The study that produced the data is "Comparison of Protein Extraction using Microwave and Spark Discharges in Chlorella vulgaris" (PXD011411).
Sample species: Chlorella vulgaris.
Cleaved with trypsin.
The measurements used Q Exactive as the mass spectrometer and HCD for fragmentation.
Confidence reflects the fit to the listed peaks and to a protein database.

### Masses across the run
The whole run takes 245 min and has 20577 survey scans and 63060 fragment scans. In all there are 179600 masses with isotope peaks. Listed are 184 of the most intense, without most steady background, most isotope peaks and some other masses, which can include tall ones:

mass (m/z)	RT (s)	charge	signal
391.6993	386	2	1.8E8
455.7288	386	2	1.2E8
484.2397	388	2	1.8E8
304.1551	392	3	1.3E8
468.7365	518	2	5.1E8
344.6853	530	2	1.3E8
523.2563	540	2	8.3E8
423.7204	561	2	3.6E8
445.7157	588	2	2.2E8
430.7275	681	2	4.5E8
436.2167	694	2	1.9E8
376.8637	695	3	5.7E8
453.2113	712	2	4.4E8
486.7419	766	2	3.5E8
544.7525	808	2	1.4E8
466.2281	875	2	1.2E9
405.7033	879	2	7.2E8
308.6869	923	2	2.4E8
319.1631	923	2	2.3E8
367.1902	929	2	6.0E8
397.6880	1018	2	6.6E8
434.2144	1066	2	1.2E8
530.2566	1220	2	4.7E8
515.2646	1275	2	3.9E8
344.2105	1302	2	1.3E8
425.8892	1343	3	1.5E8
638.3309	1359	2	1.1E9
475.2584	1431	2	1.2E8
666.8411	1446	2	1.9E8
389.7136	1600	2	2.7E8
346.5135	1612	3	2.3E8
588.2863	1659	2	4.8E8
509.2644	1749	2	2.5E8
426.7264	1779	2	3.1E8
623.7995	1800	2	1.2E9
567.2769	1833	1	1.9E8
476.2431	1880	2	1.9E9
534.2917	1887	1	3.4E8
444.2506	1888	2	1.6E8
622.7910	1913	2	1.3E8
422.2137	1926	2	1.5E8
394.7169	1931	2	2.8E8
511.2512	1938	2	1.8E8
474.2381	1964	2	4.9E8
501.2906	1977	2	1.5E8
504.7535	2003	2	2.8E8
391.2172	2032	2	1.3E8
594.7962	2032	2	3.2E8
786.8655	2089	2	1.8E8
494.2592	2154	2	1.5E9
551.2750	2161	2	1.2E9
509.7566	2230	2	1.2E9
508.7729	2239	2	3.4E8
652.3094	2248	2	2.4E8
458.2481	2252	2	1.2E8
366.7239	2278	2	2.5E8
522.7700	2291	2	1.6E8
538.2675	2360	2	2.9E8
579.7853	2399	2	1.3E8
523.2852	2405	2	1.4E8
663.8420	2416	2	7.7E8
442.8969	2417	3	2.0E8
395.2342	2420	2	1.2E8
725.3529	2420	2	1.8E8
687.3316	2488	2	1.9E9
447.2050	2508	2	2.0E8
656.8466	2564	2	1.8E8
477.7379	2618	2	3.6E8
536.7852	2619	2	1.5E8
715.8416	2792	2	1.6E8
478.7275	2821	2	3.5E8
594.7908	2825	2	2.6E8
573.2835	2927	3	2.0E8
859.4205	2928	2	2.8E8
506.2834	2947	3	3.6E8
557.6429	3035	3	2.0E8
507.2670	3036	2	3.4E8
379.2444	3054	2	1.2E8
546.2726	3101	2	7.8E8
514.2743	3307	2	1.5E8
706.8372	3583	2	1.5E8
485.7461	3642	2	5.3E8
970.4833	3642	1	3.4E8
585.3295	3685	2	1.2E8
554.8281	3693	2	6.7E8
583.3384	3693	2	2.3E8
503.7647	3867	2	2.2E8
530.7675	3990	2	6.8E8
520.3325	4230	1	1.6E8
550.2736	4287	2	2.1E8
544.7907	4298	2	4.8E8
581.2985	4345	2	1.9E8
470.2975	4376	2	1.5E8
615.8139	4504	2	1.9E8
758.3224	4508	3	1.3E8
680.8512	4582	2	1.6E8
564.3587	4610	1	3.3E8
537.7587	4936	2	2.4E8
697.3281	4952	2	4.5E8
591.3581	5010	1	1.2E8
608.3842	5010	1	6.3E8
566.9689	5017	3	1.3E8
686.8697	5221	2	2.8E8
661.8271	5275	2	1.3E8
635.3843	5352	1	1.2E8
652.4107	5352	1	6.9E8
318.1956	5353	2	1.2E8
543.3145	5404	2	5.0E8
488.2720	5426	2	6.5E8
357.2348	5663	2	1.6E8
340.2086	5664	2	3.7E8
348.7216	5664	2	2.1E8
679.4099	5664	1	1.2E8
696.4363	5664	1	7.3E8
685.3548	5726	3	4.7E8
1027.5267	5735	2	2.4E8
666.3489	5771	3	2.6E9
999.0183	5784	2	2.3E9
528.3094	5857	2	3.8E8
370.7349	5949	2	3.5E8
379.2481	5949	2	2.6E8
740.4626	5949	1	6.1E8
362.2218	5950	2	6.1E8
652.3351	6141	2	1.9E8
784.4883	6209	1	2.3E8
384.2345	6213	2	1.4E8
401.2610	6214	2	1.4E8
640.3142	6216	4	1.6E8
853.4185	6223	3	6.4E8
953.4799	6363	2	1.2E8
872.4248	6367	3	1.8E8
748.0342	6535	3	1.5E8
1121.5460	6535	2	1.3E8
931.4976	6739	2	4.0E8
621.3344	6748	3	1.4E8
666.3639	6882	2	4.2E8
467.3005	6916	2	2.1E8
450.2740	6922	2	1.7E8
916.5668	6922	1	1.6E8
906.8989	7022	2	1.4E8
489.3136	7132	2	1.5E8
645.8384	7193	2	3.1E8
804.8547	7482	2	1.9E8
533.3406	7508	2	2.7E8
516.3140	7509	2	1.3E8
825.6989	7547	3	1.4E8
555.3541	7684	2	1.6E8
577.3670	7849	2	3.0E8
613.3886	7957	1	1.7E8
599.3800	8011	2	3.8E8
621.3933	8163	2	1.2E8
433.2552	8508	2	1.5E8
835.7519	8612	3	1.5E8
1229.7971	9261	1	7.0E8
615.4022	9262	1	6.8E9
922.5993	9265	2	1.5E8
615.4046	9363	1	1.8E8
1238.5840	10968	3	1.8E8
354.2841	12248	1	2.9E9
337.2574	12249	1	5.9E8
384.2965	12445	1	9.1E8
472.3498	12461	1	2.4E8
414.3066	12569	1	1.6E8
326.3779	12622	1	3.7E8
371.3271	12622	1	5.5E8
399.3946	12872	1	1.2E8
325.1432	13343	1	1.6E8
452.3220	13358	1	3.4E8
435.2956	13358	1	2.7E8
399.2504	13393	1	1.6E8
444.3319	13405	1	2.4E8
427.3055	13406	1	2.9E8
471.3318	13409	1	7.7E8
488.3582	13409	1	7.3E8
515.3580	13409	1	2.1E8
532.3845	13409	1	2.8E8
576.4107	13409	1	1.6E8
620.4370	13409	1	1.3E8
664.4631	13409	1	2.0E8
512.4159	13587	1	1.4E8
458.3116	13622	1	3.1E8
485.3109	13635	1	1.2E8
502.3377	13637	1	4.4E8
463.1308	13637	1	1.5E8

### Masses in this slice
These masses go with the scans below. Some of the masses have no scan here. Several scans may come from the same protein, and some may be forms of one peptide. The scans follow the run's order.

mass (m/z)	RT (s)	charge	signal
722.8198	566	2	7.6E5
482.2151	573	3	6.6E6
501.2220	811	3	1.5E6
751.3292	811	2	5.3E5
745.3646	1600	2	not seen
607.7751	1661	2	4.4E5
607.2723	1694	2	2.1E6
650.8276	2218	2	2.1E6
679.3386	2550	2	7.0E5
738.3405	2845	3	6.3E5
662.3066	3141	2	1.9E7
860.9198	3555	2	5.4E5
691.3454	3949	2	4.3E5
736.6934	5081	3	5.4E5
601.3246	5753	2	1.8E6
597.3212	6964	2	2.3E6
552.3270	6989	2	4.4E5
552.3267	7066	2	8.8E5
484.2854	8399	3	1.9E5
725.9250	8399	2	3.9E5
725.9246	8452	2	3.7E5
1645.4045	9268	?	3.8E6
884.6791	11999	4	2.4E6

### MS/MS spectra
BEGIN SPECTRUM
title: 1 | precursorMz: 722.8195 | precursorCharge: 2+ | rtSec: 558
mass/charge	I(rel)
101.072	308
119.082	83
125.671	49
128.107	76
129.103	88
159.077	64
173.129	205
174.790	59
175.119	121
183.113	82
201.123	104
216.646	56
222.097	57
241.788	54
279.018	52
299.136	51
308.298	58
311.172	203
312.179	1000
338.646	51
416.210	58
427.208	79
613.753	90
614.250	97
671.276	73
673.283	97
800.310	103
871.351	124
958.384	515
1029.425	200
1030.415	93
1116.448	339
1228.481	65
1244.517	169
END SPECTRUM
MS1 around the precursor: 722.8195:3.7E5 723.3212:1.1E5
Fragment ions:
y1 +R: 175.119
y2 +H: 312.179
y3 +D: 427.208
y5 +ED: 671.276
y6 +E: 800.310
y7 +A: 871.351
y8 +S: 958.384
y9 +A: 1029.425
y10 +S: 1116.448
y11 +Q: 1244.517
y12++ +T: 673.283
b2 +VT: 201.123
b4 +QS: 416.210
y11-H2O++: 613.753
y11-NH3++: 614.250
b2-H2O: 183.113
b3-H2O: 311.172
a2: 173.129
int(SA): 159.077
immonium Q: 101.072
Proposed sequence: VTQSASAEEDDHR
Estimated confidence: 0.99

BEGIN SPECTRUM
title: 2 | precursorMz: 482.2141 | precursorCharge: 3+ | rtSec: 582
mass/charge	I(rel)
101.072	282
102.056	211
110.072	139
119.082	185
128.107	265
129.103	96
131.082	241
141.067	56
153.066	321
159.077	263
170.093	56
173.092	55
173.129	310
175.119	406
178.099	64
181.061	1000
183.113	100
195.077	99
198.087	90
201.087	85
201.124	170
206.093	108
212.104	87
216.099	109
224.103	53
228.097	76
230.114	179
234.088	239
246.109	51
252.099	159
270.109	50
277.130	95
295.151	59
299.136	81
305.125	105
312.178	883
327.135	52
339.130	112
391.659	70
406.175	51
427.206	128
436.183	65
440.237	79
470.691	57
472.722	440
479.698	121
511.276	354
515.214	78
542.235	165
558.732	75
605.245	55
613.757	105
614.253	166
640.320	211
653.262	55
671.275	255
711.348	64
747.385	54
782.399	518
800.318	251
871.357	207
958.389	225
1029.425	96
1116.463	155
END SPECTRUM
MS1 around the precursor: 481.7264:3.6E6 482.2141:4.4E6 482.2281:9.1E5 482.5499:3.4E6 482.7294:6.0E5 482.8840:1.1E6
The same neutral mass as scan 1, at another charge and at about the same time. Recurring here: that scan's y2, y3, y5, y6, y7, y8, y9 and y10.
Fragment ions:
y1 +R: 175.119
y2 +H: 312.178
y3 +D: 427.206
y4 +D: 542.235
y5 +E: 671.275
y6 +E: 800.318
y7 +A: 871.357
y7++: 436.183
y8 +S: 958.389
y8++: 479.698
y9 +A: 1029.425
y9++: 515.214
y10 +S: 1116.463
y10++: 558.732
b2 +VT: 201.124
y2-NH3: 295.151
y5-H2O: 653.262
y5-H2O++: 327.135
y6-H2O++: 391.659
y8-H2O++: 470.691
y11-H2O++: 613.757
y11-NH3++: 614.253
b2-H2O: 183.113
a2: 173.129
int(ASA-H2O): 212.104
int(SAS-H2O): 228.097
int(ASA): 230.114
int(SAS): 246.109
immonium Q: 101.072
immonium E: 102.056
immonium H: 110.072
Proposed sequence: VTQSASAEEDDHR
Estimated confidence: 0.99

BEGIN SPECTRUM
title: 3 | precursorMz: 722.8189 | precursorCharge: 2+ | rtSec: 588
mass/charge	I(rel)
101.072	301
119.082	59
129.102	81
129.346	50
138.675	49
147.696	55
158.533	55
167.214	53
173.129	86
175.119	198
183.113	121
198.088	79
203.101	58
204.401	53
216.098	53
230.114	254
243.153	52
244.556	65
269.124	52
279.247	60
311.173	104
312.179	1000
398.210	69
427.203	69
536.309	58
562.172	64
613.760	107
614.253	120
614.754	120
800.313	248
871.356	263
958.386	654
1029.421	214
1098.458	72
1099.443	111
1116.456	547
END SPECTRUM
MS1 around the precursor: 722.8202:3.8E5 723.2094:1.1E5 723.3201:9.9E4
The same precursor as scan 1. Shared peaks include that scan's y1, y2, y3, y6, y7, y8, y9 and y10.
Fragment ions:
y1 +R: 175.119
y2 +H: 312.179
y3 +D: 427.203
y6 +EED: 800.313
y7 +A: 871.356
y8 +S: 958.386
y9 +A: 1029.421
y10 +S: 1116.456
y11-H2O++: 613.760
y11-NH3++: 614.253
b2-H2O: 183.113
b3-H2O: 311.173
a2: 173.129
int(QS-H2O): 198.088
int(QS): 216.098
int(TQ): 230.114
immonium Q: 101.072
y11-NH3++ M+1: 614.754
Proposed sequence: VTQSASAEEDDHR
Estimated confidence: 0.99

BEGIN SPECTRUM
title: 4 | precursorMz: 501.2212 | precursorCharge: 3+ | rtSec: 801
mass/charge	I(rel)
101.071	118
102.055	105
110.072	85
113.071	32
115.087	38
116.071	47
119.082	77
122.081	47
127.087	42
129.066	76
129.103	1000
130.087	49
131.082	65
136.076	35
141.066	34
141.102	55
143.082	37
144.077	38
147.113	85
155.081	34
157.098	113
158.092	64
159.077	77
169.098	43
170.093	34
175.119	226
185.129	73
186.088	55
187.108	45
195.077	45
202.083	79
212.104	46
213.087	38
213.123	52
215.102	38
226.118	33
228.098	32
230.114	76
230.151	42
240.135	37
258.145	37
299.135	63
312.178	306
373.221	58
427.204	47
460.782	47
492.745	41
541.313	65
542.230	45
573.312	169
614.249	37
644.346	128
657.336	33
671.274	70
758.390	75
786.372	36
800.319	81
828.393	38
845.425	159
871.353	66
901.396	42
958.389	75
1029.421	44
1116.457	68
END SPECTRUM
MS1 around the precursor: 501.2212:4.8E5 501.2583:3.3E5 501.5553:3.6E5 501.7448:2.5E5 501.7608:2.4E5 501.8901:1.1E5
Against scan 1, the neutral mass is about 57.02 Da heavier. The peaks in common include scan 1's y2, y3, y5, y6, y7, y8, y9 and y10. Shifted by that mass: that scan's b2 to 258.145.
Fragment ions:
y1 +R: 175.119
y2 +H: 312.178
y3 +D: 427.204
y4 +D: 542.230
y5 +E: 671.274
y6 +E: 800.319
y7 +A: 871.353
y8 +S: 958.389
y9 +A: 1029.421
y10 +S: 1116.457
b1 +(+57.02)-V: 157.098
b2 +T: 258.145
y1-NH3: 158.092
y11-NH3++: 614.249
b2-H2O: 240.135
a1: 129.103
a2: 230.151
int(SA-CO): 131.082
int(SA-H2O): 141.066
int(SA): 159.077
int(TQ-H2O): 212.104
int(TQ): 230.114
immonium Q: 101.071
immonium E: 102.055
immonium H: 110.072
Proposed sequence: (+57.02)-VTQSASAEEDDHR
Estimated confidence: 0.85

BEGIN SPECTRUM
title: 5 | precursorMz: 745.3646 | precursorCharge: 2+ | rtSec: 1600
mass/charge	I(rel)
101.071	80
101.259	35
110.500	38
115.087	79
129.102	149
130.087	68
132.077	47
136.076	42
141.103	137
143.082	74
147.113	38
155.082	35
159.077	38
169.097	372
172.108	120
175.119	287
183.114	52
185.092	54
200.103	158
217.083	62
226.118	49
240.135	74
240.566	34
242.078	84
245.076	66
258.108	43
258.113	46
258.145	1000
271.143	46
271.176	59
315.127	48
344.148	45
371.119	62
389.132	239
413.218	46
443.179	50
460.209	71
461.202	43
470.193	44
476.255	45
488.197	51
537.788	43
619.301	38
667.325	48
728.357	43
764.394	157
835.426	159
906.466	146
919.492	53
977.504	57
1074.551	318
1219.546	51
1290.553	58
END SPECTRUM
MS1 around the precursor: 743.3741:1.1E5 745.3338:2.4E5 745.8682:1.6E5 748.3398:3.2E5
Fragment ions:
y1 +R: 175.119
y8: 764.394
y9 +A: 835.426
y10 +A: 906.466
y11 +A: 977.504
y12 +P: 1074.551
y12++: 537.788
b2 +AA: 143.082
b3 +G: 200.103
b4 +D: 315.127
a2: 115.087
a3: 172.108
int(PAA): 240.135
Proposed sequence: AAGDTPAAASSSSAAVR
Estimated confidence: 0.99

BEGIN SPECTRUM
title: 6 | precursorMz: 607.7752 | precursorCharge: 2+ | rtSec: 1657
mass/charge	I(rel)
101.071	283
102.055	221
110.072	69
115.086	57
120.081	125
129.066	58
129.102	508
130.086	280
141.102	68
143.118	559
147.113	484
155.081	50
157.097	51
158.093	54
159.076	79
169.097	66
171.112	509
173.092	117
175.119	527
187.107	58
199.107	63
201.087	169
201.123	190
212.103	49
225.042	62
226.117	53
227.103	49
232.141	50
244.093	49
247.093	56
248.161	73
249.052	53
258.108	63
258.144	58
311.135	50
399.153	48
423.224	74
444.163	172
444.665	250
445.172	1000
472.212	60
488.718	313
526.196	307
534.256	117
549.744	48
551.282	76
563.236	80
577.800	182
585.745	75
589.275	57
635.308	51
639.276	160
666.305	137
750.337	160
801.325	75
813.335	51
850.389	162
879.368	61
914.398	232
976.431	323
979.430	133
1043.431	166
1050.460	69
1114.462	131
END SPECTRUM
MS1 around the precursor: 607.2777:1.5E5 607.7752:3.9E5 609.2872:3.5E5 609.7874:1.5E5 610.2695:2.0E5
Fragment ions:
y1 +K: 147.113
y3 +FE: 423.224
y4 +Q: 551.282
y5 +D: 666.305
y6 +M(+15.99): 813.335
y7 +T: 914.398
y8 +E: 1043.431
y9 +A: 1114.462
b2 +VA: 171.112
y1-H2O: 129.102
y1-NH3: 130.086
y2-H2O: 258.144
y4-NH3: 534.256
y7-CH4SO: 850.389
y8-CH4SO: 979.430
a2: 143.118
immonium Q: 101.071
immonium E: 102.055
immonium F: 120.081
Proposed sequence: VAETM(+15.99)DQFEK with an M+1 precursor
Estimated confidence: 0.99

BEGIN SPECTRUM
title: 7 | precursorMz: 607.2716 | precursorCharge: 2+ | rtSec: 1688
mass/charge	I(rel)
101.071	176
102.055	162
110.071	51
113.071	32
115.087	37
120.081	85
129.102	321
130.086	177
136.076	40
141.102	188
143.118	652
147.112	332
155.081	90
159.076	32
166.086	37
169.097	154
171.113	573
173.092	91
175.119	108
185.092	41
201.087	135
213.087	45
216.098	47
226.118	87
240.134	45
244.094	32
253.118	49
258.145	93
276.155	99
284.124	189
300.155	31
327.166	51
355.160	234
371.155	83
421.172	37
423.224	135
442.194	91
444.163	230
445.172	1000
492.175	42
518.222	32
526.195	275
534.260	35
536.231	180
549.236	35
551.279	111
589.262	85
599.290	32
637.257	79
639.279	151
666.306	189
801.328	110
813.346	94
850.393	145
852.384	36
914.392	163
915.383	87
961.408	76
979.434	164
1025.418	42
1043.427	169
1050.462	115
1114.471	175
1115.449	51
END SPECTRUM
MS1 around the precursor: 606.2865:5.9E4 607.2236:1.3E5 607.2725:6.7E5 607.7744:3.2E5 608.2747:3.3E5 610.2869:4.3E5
Fragment ions:
y1 +K: 147.112
y2 +E: 276.155
y3 +F: 423.224
y4 +Q: 551.279
y5 +D: 666.306
y6 +M(+15.99): 813.346
y7 +T: 914.392
y8 +E: 1043.427
y9 +A: 1114.471
b2 +VA: 171.113
b3 +E: 300.155
y1-H2O: 129.102
y1-NH3: 130.086
y2-H2O: 258.145
y4-NH3: 534.260
y7-CH4SO: 850.393
y8-CH4SO: 979.434
y8-H2O: 1025.418
a2: 143.118
int(TM(+15.99)DQ): 492.175
immonium Q: 101.071
immonium E: 102.055
immonium F: 120.081
Proposed sequence: VAETM(+15.99)DQFEK
Estimated confidence: 0.99

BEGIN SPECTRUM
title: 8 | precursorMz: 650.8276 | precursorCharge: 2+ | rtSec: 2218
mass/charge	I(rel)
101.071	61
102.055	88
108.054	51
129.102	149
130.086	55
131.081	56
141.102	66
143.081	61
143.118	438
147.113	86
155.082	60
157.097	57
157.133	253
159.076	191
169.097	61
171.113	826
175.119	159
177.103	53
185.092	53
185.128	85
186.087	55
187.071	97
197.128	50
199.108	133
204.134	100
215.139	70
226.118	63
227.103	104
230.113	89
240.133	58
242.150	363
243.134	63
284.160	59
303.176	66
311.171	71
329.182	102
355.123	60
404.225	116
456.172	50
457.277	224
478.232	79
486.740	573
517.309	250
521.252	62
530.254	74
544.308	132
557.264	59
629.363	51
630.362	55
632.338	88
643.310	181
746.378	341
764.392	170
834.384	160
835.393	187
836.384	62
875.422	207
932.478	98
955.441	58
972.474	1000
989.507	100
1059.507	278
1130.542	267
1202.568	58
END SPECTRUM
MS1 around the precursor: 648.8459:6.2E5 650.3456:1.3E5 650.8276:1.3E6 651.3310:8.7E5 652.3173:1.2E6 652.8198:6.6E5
Fragment ions:
y1 +R: 175.119
y2 +Q: 303.176
y3 +T: 404.225
y4 +L: 517.309
y5 +D: 632.338
y6 +N: 746.378
y7 +E: 875.422
y8 +P: 972.474
y8++: 486.740
y9 +S: 1059.507
y9++: 530.254
y10 +A: 1130.542
b2 +VA: 171.113
b3 +A: 242.150
b4 +S: 329.182
y8-NH3: 955.441
y8-NH3++: 478.232
y9-H2O++: 521.252
y10-NH3++: 557.264
b4-H2O: 311.171
a2: 143.118
int(AS-CO): 131.081
int(AA): 143.081
int(SP-CO): 157.097
int(AS): 159.076
int(SP): 185.092
int(LT-H2O): 197.128
int(PE-CO): 199.108
int(LT): 215.139
int(PE): 227.103
int(TQ): 230.113
int(PEND): 456.172
immonium Q: 101.071
immonium E: 102.055
Proposed sequence: VAASPENDLTQR
Estimated confidence: 0.99

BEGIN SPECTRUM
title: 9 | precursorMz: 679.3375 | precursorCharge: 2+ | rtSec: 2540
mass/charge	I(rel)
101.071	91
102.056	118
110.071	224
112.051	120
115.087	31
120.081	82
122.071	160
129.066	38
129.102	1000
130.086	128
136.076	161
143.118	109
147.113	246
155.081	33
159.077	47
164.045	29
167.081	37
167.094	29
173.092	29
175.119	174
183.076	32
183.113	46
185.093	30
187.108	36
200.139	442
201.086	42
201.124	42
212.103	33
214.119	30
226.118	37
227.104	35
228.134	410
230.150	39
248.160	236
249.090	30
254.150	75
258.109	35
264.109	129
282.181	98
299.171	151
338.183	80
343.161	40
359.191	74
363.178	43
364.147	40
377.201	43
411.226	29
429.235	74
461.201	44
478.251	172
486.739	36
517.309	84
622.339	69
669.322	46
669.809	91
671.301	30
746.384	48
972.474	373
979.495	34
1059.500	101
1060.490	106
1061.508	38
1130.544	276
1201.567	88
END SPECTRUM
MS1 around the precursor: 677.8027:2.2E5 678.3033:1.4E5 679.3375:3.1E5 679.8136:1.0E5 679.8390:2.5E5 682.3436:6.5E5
Against scan 8, the neutral mass is about 57.02 Da heavier. Recurring here: scan 8's y1, y4, y6, y8, y8++, y9 and y10. Shifted by that mass: scan 8's b2 to 228.134, b3 to 299.171.
Fragment ions:
y1 +R: 175.119
y4 +LTQ: 517.309
y6 +ND: 746.384
y8 +PE: 972.474
y8++: 486.739
y9 +S: 1059.500
y10 +A: 1130.544
b2 +(+57.02)-VA: 228.134
b3 +A: 299.171
a1: 129.102
a2: 200.139
int(AS): 159.077
int(SP-H2O): 167.081
int(SP): 185.093
int(PE): 227.104
int(NDL): 343.161
immonium Q: 101.071
immonium E: 102.056
Proposed sequence: (+57.02)-VAASPENDLTQR
Estimated confidence: 0.70

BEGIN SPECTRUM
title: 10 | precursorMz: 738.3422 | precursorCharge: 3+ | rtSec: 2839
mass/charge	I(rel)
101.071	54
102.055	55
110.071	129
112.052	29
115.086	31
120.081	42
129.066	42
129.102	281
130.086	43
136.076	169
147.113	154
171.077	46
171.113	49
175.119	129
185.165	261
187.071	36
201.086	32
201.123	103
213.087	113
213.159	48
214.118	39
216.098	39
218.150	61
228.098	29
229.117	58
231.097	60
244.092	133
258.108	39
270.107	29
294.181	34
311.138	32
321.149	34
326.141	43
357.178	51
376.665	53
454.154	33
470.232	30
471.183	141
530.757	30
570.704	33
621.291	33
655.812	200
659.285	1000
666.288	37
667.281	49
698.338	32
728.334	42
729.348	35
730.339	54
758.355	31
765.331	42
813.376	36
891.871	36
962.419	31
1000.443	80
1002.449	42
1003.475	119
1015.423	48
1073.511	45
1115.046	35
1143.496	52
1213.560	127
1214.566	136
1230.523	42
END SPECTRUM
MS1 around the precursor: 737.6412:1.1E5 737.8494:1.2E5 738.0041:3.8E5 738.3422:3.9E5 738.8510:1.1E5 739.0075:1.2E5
Fragment ions:
y1 +K: 147.113
y2 +A: 218.150
y4 +HD: 470.232
y6 +EV: 698.338
y7 +D: 813.376
y9 +SD: 1015.423
y11 +GA: 1143.496
y12 +S: 1230.523
y13++ +T: 666.288
y15++ +PT: 765.331
y20++: 1000.443
y20+++: 667.281
b2 +VL: 213.159
y1-H2O: 129.102
y1-NH3: 130.086
y2-NH3: 201.123
a2: 185.165
int(SGA): 216.098
int(PDG): 270.107
int(PDGSN): 471.183
immonium E: 102.055
immonium H: 110.071
Proposed sequence: VLPDGSNPTTSGASDDEVHDAK with an M+1 precursor
Estimated confidence: 0.99

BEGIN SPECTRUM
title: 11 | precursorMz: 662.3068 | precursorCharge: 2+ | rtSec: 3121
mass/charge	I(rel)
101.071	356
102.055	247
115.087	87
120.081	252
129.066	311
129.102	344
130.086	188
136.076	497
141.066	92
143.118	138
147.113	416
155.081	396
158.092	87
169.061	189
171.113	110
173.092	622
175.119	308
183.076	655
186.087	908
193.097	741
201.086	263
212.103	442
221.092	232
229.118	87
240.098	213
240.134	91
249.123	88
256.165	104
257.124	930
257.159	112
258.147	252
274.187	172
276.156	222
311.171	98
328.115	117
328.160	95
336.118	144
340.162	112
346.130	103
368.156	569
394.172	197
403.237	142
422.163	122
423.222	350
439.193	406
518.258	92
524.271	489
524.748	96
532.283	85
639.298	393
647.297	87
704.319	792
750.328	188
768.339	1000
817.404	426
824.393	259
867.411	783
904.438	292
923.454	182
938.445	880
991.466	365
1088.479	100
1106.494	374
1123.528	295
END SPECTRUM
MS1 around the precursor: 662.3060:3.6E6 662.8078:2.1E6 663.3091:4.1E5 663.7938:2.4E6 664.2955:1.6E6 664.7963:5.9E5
Fragment ions:
y1 +K: 147.113
y2 +E: 276.156
y3 +F: 423.222
y4 +T: 524.271
y5 +D: 639.298
y6 +E: 768.339
y7 +V: 867.411
y8 +A: 938.445
y10 +GQ: 1123.528
b2 +EA: 201.086
y1-H2O: 129.102
y1-NH3: 130.086
y2-H2O: 258.147
y6-H2O: 750.328
y9-H2O++: 524.748
y10-NH3: 1106.494
b2-H2O: 183.076
b3-H2O: 240.098
b4-H2O: 368.156
b5-H2O: 439.193
a1: 102.055
a2: 173.092
int(AG): 129.066
int(AV-CO): 143.118
int(GQ-CO): 158.092
int(AV): 171.113
int(GQ): 186.087
int(VE): 229.118
int(TF): 249.123
int(AGQ): 257.124
int(AGQA): 328.160
immonium Q: 101.071
immonium F: 120.081
Proposed sequence: EAGQAVEDTFEK
Estimated confidence: 0.99

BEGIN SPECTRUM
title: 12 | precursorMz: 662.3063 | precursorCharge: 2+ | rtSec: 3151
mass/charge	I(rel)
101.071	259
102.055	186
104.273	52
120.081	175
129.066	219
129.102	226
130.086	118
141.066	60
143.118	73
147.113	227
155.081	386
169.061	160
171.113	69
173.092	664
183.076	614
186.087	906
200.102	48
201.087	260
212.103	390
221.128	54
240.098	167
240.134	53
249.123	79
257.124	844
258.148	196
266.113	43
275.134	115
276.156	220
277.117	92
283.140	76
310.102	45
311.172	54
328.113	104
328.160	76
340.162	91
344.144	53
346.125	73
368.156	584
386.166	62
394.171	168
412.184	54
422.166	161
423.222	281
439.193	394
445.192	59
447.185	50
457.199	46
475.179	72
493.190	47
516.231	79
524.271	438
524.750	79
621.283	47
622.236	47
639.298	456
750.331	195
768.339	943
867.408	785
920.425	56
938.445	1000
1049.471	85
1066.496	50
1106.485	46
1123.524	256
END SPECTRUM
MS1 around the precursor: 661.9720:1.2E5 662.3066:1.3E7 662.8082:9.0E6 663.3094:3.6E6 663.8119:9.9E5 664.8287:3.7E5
Same precursor as scan 11. Recurring here: that scan's y2, y3, y4, y5, y6, y7, y8 and y10.
Fragment ions:
y1 +K: 147.113
y2 +E: 276.156
y3 +F: 423.222
y4 +T: 524.271
y5 +D: 639.298
y6 +E: 768.339
y7 +V: 867.408
y8 +A: 938.445
y9 +Q: 1066.496
y10 +G: 1123.524
b2 +EA: 201.087
b4 +GQ: 386.166
b5 +A: 457.199
y1-H2O: 129.102
y1-NH3: 130.086
y2-H2O: 258.148
y5-H2O: 621.283
y6-H2O: 750.331
y9-NH3: 1049.471
y9-H2O++: 524.750
b2-H2O: 183.076
b3-H2O: 240.098
b4-H2O: 368.156
b5-H2O: 439.193
a1: 102.055
a2: 173.092
int(AG): 129.066
int(AV-CO): 143.118
int(AV): 171.113
int(GQ): 186.087
int(QA): 200.102
int(TF-CO): 221.128
int(TF): 249.123
int(AGQ): 257.124
int(FE): 277.117
int(EDT-H2O): 328.113
int(AGQA): 328.160
int(VED): 344.144
int(EDT): 346.125
int(VEDT): 445.192
int(EDTF): 493.190
immonium Q: 101.071
immonium F: 120.081
Proposed sequence: EAGQAVEDTFEK
Estimated confidence: 0.99

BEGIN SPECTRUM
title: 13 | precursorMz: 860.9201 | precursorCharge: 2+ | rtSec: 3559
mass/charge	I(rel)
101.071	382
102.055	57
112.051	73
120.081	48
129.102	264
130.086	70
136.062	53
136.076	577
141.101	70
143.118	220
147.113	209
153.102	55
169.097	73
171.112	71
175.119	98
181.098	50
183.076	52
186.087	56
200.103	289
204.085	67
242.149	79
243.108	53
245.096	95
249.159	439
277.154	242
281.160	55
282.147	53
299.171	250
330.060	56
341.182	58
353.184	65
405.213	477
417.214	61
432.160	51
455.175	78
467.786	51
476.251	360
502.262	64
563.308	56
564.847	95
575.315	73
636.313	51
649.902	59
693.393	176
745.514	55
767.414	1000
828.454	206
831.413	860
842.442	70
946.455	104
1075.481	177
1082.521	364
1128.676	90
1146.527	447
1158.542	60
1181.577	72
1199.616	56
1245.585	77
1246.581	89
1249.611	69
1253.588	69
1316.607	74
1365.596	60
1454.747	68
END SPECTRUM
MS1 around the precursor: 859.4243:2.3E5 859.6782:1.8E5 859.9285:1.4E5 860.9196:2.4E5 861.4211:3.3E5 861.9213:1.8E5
Fragment ions:
y1 +R: 175.119
y8: 831.413
y10 +ED: 1075.481
y11 +A: 1146.527
y12 +V: 1245.585
b2 +YI: 277.154
b3 +Q: 405.213
b4 +A: 476.251
b5 +V: 575.315
b11: 1158.542
y8-CH4SO: 767.414
y11-CH4SO: 1082.521
a2: 249.159
int(AV-CO): 143.118
int(AV): 171.112
int(QA): 200.103
int(IQ): 242.149
int(QAV): 299.171
immonium Q: 101.071
immonium E: 102.055
immonium Y: 136.076
y12 M+1: 1246.581
Proposed sequence: YIQAVAEDPGNVM(+15.99)AAR
Estimated confidence: 0.99

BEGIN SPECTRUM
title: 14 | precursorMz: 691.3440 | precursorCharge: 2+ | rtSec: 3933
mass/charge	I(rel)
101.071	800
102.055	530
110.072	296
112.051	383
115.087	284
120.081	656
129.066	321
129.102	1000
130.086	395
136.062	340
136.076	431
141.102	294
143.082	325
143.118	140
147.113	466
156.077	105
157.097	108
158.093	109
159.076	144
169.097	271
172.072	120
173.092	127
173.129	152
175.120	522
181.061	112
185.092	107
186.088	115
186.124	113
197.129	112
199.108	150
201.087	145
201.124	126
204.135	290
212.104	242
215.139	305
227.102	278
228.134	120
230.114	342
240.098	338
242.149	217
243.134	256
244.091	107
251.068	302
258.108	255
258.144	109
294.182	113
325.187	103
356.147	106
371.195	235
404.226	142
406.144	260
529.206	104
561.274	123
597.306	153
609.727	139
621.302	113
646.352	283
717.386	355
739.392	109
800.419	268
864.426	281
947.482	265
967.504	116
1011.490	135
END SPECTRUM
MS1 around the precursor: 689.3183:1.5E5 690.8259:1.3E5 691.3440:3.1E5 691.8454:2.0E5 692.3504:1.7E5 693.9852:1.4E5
Fragment ions:
y1 +R: 175.120
y3 +TQ: 404.226
y5 +LE: 646.352
y6 +A: 717.386
y7 +M(+15.99): 864.426
y8 +F: 1011.490
b2 +LE: 243.134
b3 +Q: 371.195
y1-NH3: 158.093
y9-H2O++: 561.274
a2: 215.139
immonium Q: 101.071
immonium E: 102.055
immonium F: 120.081
Proposed sequence: LEQFM(+15.99)ALETQR
Estimated confidence: 0.99

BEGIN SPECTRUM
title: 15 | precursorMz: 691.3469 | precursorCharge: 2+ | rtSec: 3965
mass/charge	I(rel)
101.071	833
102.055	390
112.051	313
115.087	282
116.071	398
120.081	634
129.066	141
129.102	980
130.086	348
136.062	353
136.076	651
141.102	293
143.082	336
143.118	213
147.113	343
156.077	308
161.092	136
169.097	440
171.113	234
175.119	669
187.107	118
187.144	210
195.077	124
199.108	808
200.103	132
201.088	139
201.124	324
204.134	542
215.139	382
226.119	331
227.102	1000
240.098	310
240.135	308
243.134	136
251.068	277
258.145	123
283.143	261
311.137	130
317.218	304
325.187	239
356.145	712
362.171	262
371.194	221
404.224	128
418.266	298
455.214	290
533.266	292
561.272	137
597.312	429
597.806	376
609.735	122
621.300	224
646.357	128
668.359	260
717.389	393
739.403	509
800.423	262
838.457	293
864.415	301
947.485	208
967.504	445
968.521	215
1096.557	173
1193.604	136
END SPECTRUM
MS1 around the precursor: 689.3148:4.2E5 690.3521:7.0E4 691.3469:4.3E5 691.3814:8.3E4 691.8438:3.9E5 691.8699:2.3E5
The same precursor as scan 14. Shared peaks include that scan's b2, b3, y1, y3, y5, y6 and y7.
Fragment ions:
y1 +R: 175.119
y3 +TQ: 404.224
y4 +E: 533.266
y5 +L: 646.357
y6 +A: 717.389
y7 +M(+15.99): 864.415
b2 +LE: 243.134
b3 +Q: 371.194
y7-CH4SO: 800.423
y9-H2O++: 561.272
a2: 215.139
immonium Q: 101.071
immonium E: 102.055
immonium F: 120.081
Proposed sequence: LEQFM(+15.99)ALETQR
Estimated confidence: 0.90

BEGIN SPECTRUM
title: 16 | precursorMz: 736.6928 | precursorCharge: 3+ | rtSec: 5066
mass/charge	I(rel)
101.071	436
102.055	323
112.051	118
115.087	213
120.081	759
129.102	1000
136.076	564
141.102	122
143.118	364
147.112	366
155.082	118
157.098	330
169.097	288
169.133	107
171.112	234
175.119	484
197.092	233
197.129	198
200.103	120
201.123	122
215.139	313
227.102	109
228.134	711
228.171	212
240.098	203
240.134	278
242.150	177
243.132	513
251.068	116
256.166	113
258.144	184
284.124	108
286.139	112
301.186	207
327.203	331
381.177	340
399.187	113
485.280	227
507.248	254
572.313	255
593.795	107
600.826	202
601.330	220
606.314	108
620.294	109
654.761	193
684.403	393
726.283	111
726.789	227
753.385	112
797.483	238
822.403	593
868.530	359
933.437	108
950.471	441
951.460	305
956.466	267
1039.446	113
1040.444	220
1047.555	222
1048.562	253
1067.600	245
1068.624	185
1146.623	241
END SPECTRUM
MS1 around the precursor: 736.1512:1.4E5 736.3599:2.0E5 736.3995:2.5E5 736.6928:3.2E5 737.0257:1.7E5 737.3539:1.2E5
Fragment ions:
y1 +R: 175.119
y5: 485.280
y6 +S: 572.313
y8 +SY: 822.403
y9 +Q: 950.471
y20++: 933.437
b2 +LE: 243.132
a2: 215.139
int(VAS-H2O): 240.134
int(AAV): 242.150
int(VAS): 258.144
immonium Q: 101.071
immonium E: 102.055
immonium Y: 136.076
Proposed sequence: LEVASDDGSAAAAVQSYSGPGVR with an M+1 precursor
Estimated confidence: 0.90

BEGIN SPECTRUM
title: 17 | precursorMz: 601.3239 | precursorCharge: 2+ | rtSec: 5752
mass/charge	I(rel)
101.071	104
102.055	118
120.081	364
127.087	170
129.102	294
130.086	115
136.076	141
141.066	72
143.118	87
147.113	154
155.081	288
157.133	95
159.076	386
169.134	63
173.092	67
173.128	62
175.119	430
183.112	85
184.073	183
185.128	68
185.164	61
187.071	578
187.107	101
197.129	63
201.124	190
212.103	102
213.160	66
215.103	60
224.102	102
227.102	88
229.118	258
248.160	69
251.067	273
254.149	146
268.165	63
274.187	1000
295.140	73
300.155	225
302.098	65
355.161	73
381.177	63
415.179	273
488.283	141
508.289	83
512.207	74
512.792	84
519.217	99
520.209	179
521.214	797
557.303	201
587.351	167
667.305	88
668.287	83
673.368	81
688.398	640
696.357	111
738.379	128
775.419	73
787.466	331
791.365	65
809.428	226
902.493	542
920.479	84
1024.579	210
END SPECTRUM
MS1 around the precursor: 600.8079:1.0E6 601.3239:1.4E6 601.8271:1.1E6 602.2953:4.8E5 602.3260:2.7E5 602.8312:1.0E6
Fragment ions:
y1 +R: 175.119
y2 +V: 274.187
y4 +VD: 488.283
y5 +V: 587.351
y6 +T: 688.398
y7 +V: 787.466
y8 +D: 902.493
y9++ +L: 508.289
b2 +DA: 187.071
b3 +L: 300.155
b4 +D: 415.179
b7-H2O: 696.357
a2: 159.076
int(AL-CO): 157.133
int(VT-CO): 173.128
int(VT-H2O): 183.112
int(AL): 185.128
int(DV-CO): 187.107
int(VT): 201.124
int(DV): 215.103
int(LD): 229.118
Proposed sequence: DALDVTVVDVR
Estimated confidence: 0.99

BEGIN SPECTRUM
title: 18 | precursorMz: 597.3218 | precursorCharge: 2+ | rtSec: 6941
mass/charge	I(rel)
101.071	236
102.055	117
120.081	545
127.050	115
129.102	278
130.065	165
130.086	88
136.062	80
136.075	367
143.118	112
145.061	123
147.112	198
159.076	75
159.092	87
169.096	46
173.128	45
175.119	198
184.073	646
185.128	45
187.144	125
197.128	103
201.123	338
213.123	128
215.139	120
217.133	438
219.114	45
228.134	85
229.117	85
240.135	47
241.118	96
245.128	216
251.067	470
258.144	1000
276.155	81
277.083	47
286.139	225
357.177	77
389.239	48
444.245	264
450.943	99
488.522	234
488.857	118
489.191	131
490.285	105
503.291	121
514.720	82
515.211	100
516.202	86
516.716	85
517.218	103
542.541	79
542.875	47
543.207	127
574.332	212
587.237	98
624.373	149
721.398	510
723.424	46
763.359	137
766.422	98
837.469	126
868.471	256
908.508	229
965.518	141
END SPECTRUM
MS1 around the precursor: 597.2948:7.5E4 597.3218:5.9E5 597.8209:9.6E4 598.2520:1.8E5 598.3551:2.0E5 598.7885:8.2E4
Fragment ions:
y1 +R: 175.119
y4 +SQL: 503.291
y5 +A: 574.332
y6 +F: 721.398
y7 +F: 868.471
y8 +P: 965.518
b2 +DL: 229.117
a2: 201.123
immonium Q: 101.071
immonium F: 120.081
Proposed sequence: DLPFFASQLR
Estimated confidence: 0.99

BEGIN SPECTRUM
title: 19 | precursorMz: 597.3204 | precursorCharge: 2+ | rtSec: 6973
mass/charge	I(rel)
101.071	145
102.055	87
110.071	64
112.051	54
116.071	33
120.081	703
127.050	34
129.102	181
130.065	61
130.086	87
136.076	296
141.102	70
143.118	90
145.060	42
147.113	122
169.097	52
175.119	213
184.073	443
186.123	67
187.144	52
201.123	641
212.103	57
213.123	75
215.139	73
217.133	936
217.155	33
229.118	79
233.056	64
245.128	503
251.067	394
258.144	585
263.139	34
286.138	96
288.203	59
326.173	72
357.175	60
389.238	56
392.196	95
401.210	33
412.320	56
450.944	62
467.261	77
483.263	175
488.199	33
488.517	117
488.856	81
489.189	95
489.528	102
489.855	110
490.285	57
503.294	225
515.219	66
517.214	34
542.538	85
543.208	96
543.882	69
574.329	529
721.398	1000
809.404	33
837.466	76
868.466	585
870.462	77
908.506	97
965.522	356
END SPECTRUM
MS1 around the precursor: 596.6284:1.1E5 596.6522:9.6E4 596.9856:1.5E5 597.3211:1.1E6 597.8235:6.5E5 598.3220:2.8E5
The same precursor as scan 18. Recurring here: scan 18's b2, y1, y4, y5, y6, y7 and y8.
Fragment ions:
y1 +R: 175.119
y2 +L: 288.203
y4 +SQ: 503.294
y5 +A: 574.329
y6 +F: 721.398
y7 +F: 868.466
y8 +P: 965.522
y8++: 483.263
b2 +DL: 229.118
b3 +P: 326.173
a2: 201.123
int(PF-CO): 217.133
int(PF): 245.128
int(PFF): 392.196
immonium Q: 101.071
immonium F: 120.081
Proposed sequence: DLPFFASQLR
Estimated confidence: 0.99

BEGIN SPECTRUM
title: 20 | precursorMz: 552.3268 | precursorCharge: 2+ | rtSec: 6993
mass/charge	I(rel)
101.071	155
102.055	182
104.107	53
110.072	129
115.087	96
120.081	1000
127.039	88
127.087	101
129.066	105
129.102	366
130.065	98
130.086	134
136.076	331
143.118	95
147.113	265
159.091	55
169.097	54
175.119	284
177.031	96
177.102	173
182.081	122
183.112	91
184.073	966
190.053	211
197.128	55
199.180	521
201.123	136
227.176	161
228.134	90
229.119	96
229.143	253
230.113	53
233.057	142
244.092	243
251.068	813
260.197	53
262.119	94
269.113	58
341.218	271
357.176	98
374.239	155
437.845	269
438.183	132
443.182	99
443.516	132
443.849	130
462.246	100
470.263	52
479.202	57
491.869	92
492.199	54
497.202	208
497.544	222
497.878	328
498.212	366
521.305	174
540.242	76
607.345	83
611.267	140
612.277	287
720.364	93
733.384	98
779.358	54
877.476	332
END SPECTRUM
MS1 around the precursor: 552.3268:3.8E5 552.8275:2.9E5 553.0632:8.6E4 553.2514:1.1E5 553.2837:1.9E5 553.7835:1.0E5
Fragment ions:
y1 +K: 147.113
y2 +L: 260.197
y3 +N: 374.239
y4 +F: 521.305
y7 +DQI: 877.476
b2 +LL: 227.176
b4 +DQ: 470.263
y1-H2O: 129.102
y1-NH3: 130.086
a2: 199.180
int(LDQ): 357.176
immonium Q: 101.071
immonium F: 120.081
Proposed sequence: LLDQIFNLK
Estimated confidence: 0.99

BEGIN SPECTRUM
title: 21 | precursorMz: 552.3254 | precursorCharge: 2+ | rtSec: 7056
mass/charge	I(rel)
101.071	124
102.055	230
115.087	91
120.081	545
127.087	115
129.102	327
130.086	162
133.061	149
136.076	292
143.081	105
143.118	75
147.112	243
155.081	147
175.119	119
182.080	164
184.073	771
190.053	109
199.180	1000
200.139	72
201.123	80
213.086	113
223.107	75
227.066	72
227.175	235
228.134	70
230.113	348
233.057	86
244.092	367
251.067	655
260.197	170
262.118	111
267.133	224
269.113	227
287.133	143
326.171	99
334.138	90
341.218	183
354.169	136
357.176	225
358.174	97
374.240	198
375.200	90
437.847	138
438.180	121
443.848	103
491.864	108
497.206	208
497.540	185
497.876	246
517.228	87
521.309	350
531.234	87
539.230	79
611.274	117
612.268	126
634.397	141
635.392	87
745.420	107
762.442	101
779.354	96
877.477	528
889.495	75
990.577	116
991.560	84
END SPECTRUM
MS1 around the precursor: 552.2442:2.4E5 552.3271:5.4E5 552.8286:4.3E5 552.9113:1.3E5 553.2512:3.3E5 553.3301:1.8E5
The same precursor as scan 20. Recurring here: scan 20's b2, y1, y2, y3, y4 and y7.
Fragment ions:
y1 +K: 147.112
y2 +L: 260.197
y3 +N: 374.240
y4 +F: 521.309
y5 +I: 634.397
y6 +Q: 762.442
y7 +D: 877.477
b2 +LL: 227.175
y1-H2O: 129.102
y1-NH3: 130.086
y6-NH3: 745.420
a2: 199.180
int(LDQ): 357.176
int(IFN): 375.200
immonium Q: 101.071
immonium F: 120.081
Proposed sequence: LLDQIFNLK
Estimated confidence: 0.99

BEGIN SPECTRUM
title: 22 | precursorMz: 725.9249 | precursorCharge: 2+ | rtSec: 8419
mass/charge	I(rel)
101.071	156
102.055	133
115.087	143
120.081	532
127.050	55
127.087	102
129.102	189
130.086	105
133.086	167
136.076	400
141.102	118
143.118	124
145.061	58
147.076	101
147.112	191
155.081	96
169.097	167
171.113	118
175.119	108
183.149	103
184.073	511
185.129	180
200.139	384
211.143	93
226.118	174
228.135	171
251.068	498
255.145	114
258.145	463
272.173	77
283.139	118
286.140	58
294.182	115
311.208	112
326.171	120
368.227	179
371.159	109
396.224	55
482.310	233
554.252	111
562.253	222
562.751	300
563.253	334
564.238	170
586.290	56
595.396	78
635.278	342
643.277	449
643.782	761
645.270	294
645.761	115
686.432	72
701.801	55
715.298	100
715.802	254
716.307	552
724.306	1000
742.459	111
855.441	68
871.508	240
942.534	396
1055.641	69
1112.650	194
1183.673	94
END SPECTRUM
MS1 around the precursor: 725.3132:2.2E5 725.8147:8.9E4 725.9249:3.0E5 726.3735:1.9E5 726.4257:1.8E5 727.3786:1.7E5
Fragment ions:
y1 +R: 175.119
y2 +P: 272.173
y4 +PL: 482.310
y5 +L: 595.396
y6 +F: 742.459
y7 +E: 871.508
y8 +A: 942.534
y9 +I: 1055.641
y10 +G: 1112.650
y11 +A: 1183.673
b2 +LG: 171.113
b5 +PAG: 396.224
y2-NH3: 255.145
y3-NH3: 368.227
a2: 143.118
int(GPA): 226.118
int(GPAG): 283.139
immonium E: 102.055
immonium F: 120.081
Proposed sequence: LGPAGIAEFLPLPR
Estimated confidence: 0.99

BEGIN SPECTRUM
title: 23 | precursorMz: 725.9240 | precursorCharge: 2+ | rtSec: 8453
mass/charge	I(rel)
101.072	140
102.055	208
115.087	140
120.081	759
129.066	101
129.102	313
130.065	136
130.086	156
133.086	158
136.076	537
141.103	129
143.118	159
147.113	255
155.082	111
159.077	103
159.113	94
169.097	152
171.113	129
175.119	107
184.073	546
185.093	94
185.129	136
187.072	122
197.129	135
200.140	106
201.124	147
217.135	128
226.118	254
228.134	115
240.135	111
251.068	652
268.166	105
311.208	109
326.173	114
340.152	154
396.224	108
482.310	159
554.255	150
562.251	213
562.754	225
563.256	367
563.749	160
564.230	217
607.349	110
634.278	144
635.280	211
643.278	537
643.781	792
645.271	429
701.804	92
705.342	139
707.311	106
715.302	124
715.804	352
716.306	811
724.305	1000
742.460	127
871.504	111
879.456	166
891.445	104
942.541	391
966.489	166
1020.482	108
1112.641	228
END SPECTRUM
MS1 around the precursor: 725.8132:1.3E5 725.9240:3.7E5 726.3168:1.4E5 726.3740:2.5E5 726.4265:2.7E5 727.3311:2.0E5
Same precursor as scan 22. Shared peaks include scan 22's b2, b5, y1, y4, y6, y7, y8 and y10.
Fragment ions:
y1 +R: 175.119
y4 +PLP: 482.310
y6 +FL: 742.460
y7 +E: 871.504
y8 +A: 942.541
y10 +GI: 1112.641
b2 +LG: 171.113
b3 +P: 268.166
b5 +AG: 396.224
a2: 143.118
immonium E: 102.055
immonium F: 120.081
Proposed sequence: LGPAGIAEFLPLPR
Estimated confidence: 0.99

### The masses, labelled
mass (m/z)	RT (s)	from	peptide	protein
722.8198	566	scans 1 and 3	VTQSASAEEDDHR	HVA22-like protein (A0A9D4TQH2)
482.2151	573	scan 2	VTQSASAEEDDHR	HVA22-like protein (A0A9D4TQH2)
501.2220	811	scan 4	(+57.02)-VTQSASAEEDDHR	HVA22-like protein (A0A9D4TQH2)
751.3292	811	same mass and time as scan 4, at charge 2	(+57.02)-VTQSASAEEDDHR	HVA22-like protein (A0A9D4TQH2)
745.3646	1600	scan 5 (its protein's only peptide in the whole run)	AAGDTPAAASSSSAAVR	RING-type E3 ubiquitin transferase (A0A9D4YUU5) (rests on one peptide)
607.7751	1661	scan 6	VAETM(+15.99)DQFEK with an M+1 precursor	Uncharacterized protein (A0A9D4YWY1)
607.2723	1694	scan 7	VAETM(+15.99)DQFEK	Uncharacterized protein (A0A9D4YWY1)
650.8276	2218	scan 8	VAASPENDLTQR	Uncharacterized protein (A0A9D4YWY1)
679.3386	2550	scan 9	(+57.02)-VAASPENDLTQR (uncertain)	Uncharacterized protein (A0A9D4YWY1), if the peptide is right
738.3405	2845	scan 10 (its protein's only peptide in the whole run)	VLPDGSNPTTSGASDDEVHDAK with an M+1 precursor	Rhodanese domain-containing protein (A0A9D4Z011) (rests on one peptide)
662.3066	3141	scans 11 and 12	EAGQAVEDTFEK	HVA22-like protein (A0A9D4TQH2)
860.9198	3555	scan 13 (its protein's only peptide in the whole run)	YIQAVAEDPGNVM(+15.99)AAR	Uncharacterized protein (A0A9D4TGH9) (rests on one peptide)
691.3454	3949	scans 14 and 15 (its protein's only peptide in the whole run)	LEQFM(+15.99)ALETQR	Histidine-containing phosphotransfer protein (A0A9D4Z0F9) (rests on one peptide)
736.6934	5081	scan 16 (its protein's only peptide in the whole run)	LEVASDDGSAAAAVQSYSGPGVR with an M+1 precursor	Uncharacterized protein (A0A9D4TGH9) (rests on one peptide)
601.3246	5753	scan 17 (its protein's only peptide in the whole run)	DALDVTVVDVR	Rhodanese domain-containing protein (A0A9D4Z011) (rests on one peptide)
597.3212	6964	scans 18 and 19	DLPFFASQLR	Malate dehydrogenase (A0A9D4YZW6)
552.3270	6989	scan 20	LLDQIFNLK	Uncharacterized protein (A0A9D4YWY1)
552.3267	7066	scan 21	LLDQIFNLK	Uncharacterized protein (A0A9D4YWY1)
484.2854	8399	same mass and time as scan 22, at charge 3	LGPAGIAEFLPLPR	Malate dehydrogenase (A0A9D4YZW6)
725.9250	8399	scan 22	LGPAGIAEFLPLPR	Malate dehydrogenase (A0A9D4YZW6)
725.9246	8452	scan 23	LGPAGIAEFLPLPR	Malate dehydrogenase (A0A9D4YZW6)
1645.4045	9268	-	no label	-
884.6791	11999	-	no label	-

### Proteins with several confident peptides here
- Scans 1, 2, 3, 4, 11 and 12: 2 peptides of HVA22-like protein (D9Q98_004730, A0A9D4TQH2). These scans cover residues 150-174 of its 185 residues.
- Scans 6, 7, 8, 20 and 21: 3 peptides of Uncharacterized protein (D9Q98_010162, A0A9D4YWY1). These scans cover residues 8-16, 115-124 and 185-196 of its 203 residues. Scan 9 may belong here too.
- Scans 10 and 17: 2 peptides of Rhodanese domain-containing protein (D9Q98_002196, A0A9D4Z011). These scans cover residues 2-23 and 52-62 of its 188 residues.
- Scans 13 and 16: 2 peptides of Uncharacterized protein (D9Q98_008333, A0A9D4TGH9). These scans cover residues 94-116 and 276-291 of its 316 residues.
- Scans 18, 19, 22 and 23: 2 peptides of Malate dehydrogenase (D9Q98_001635, A0A9D4YZW6). These scans cover residues 293-316 of its 346 residues.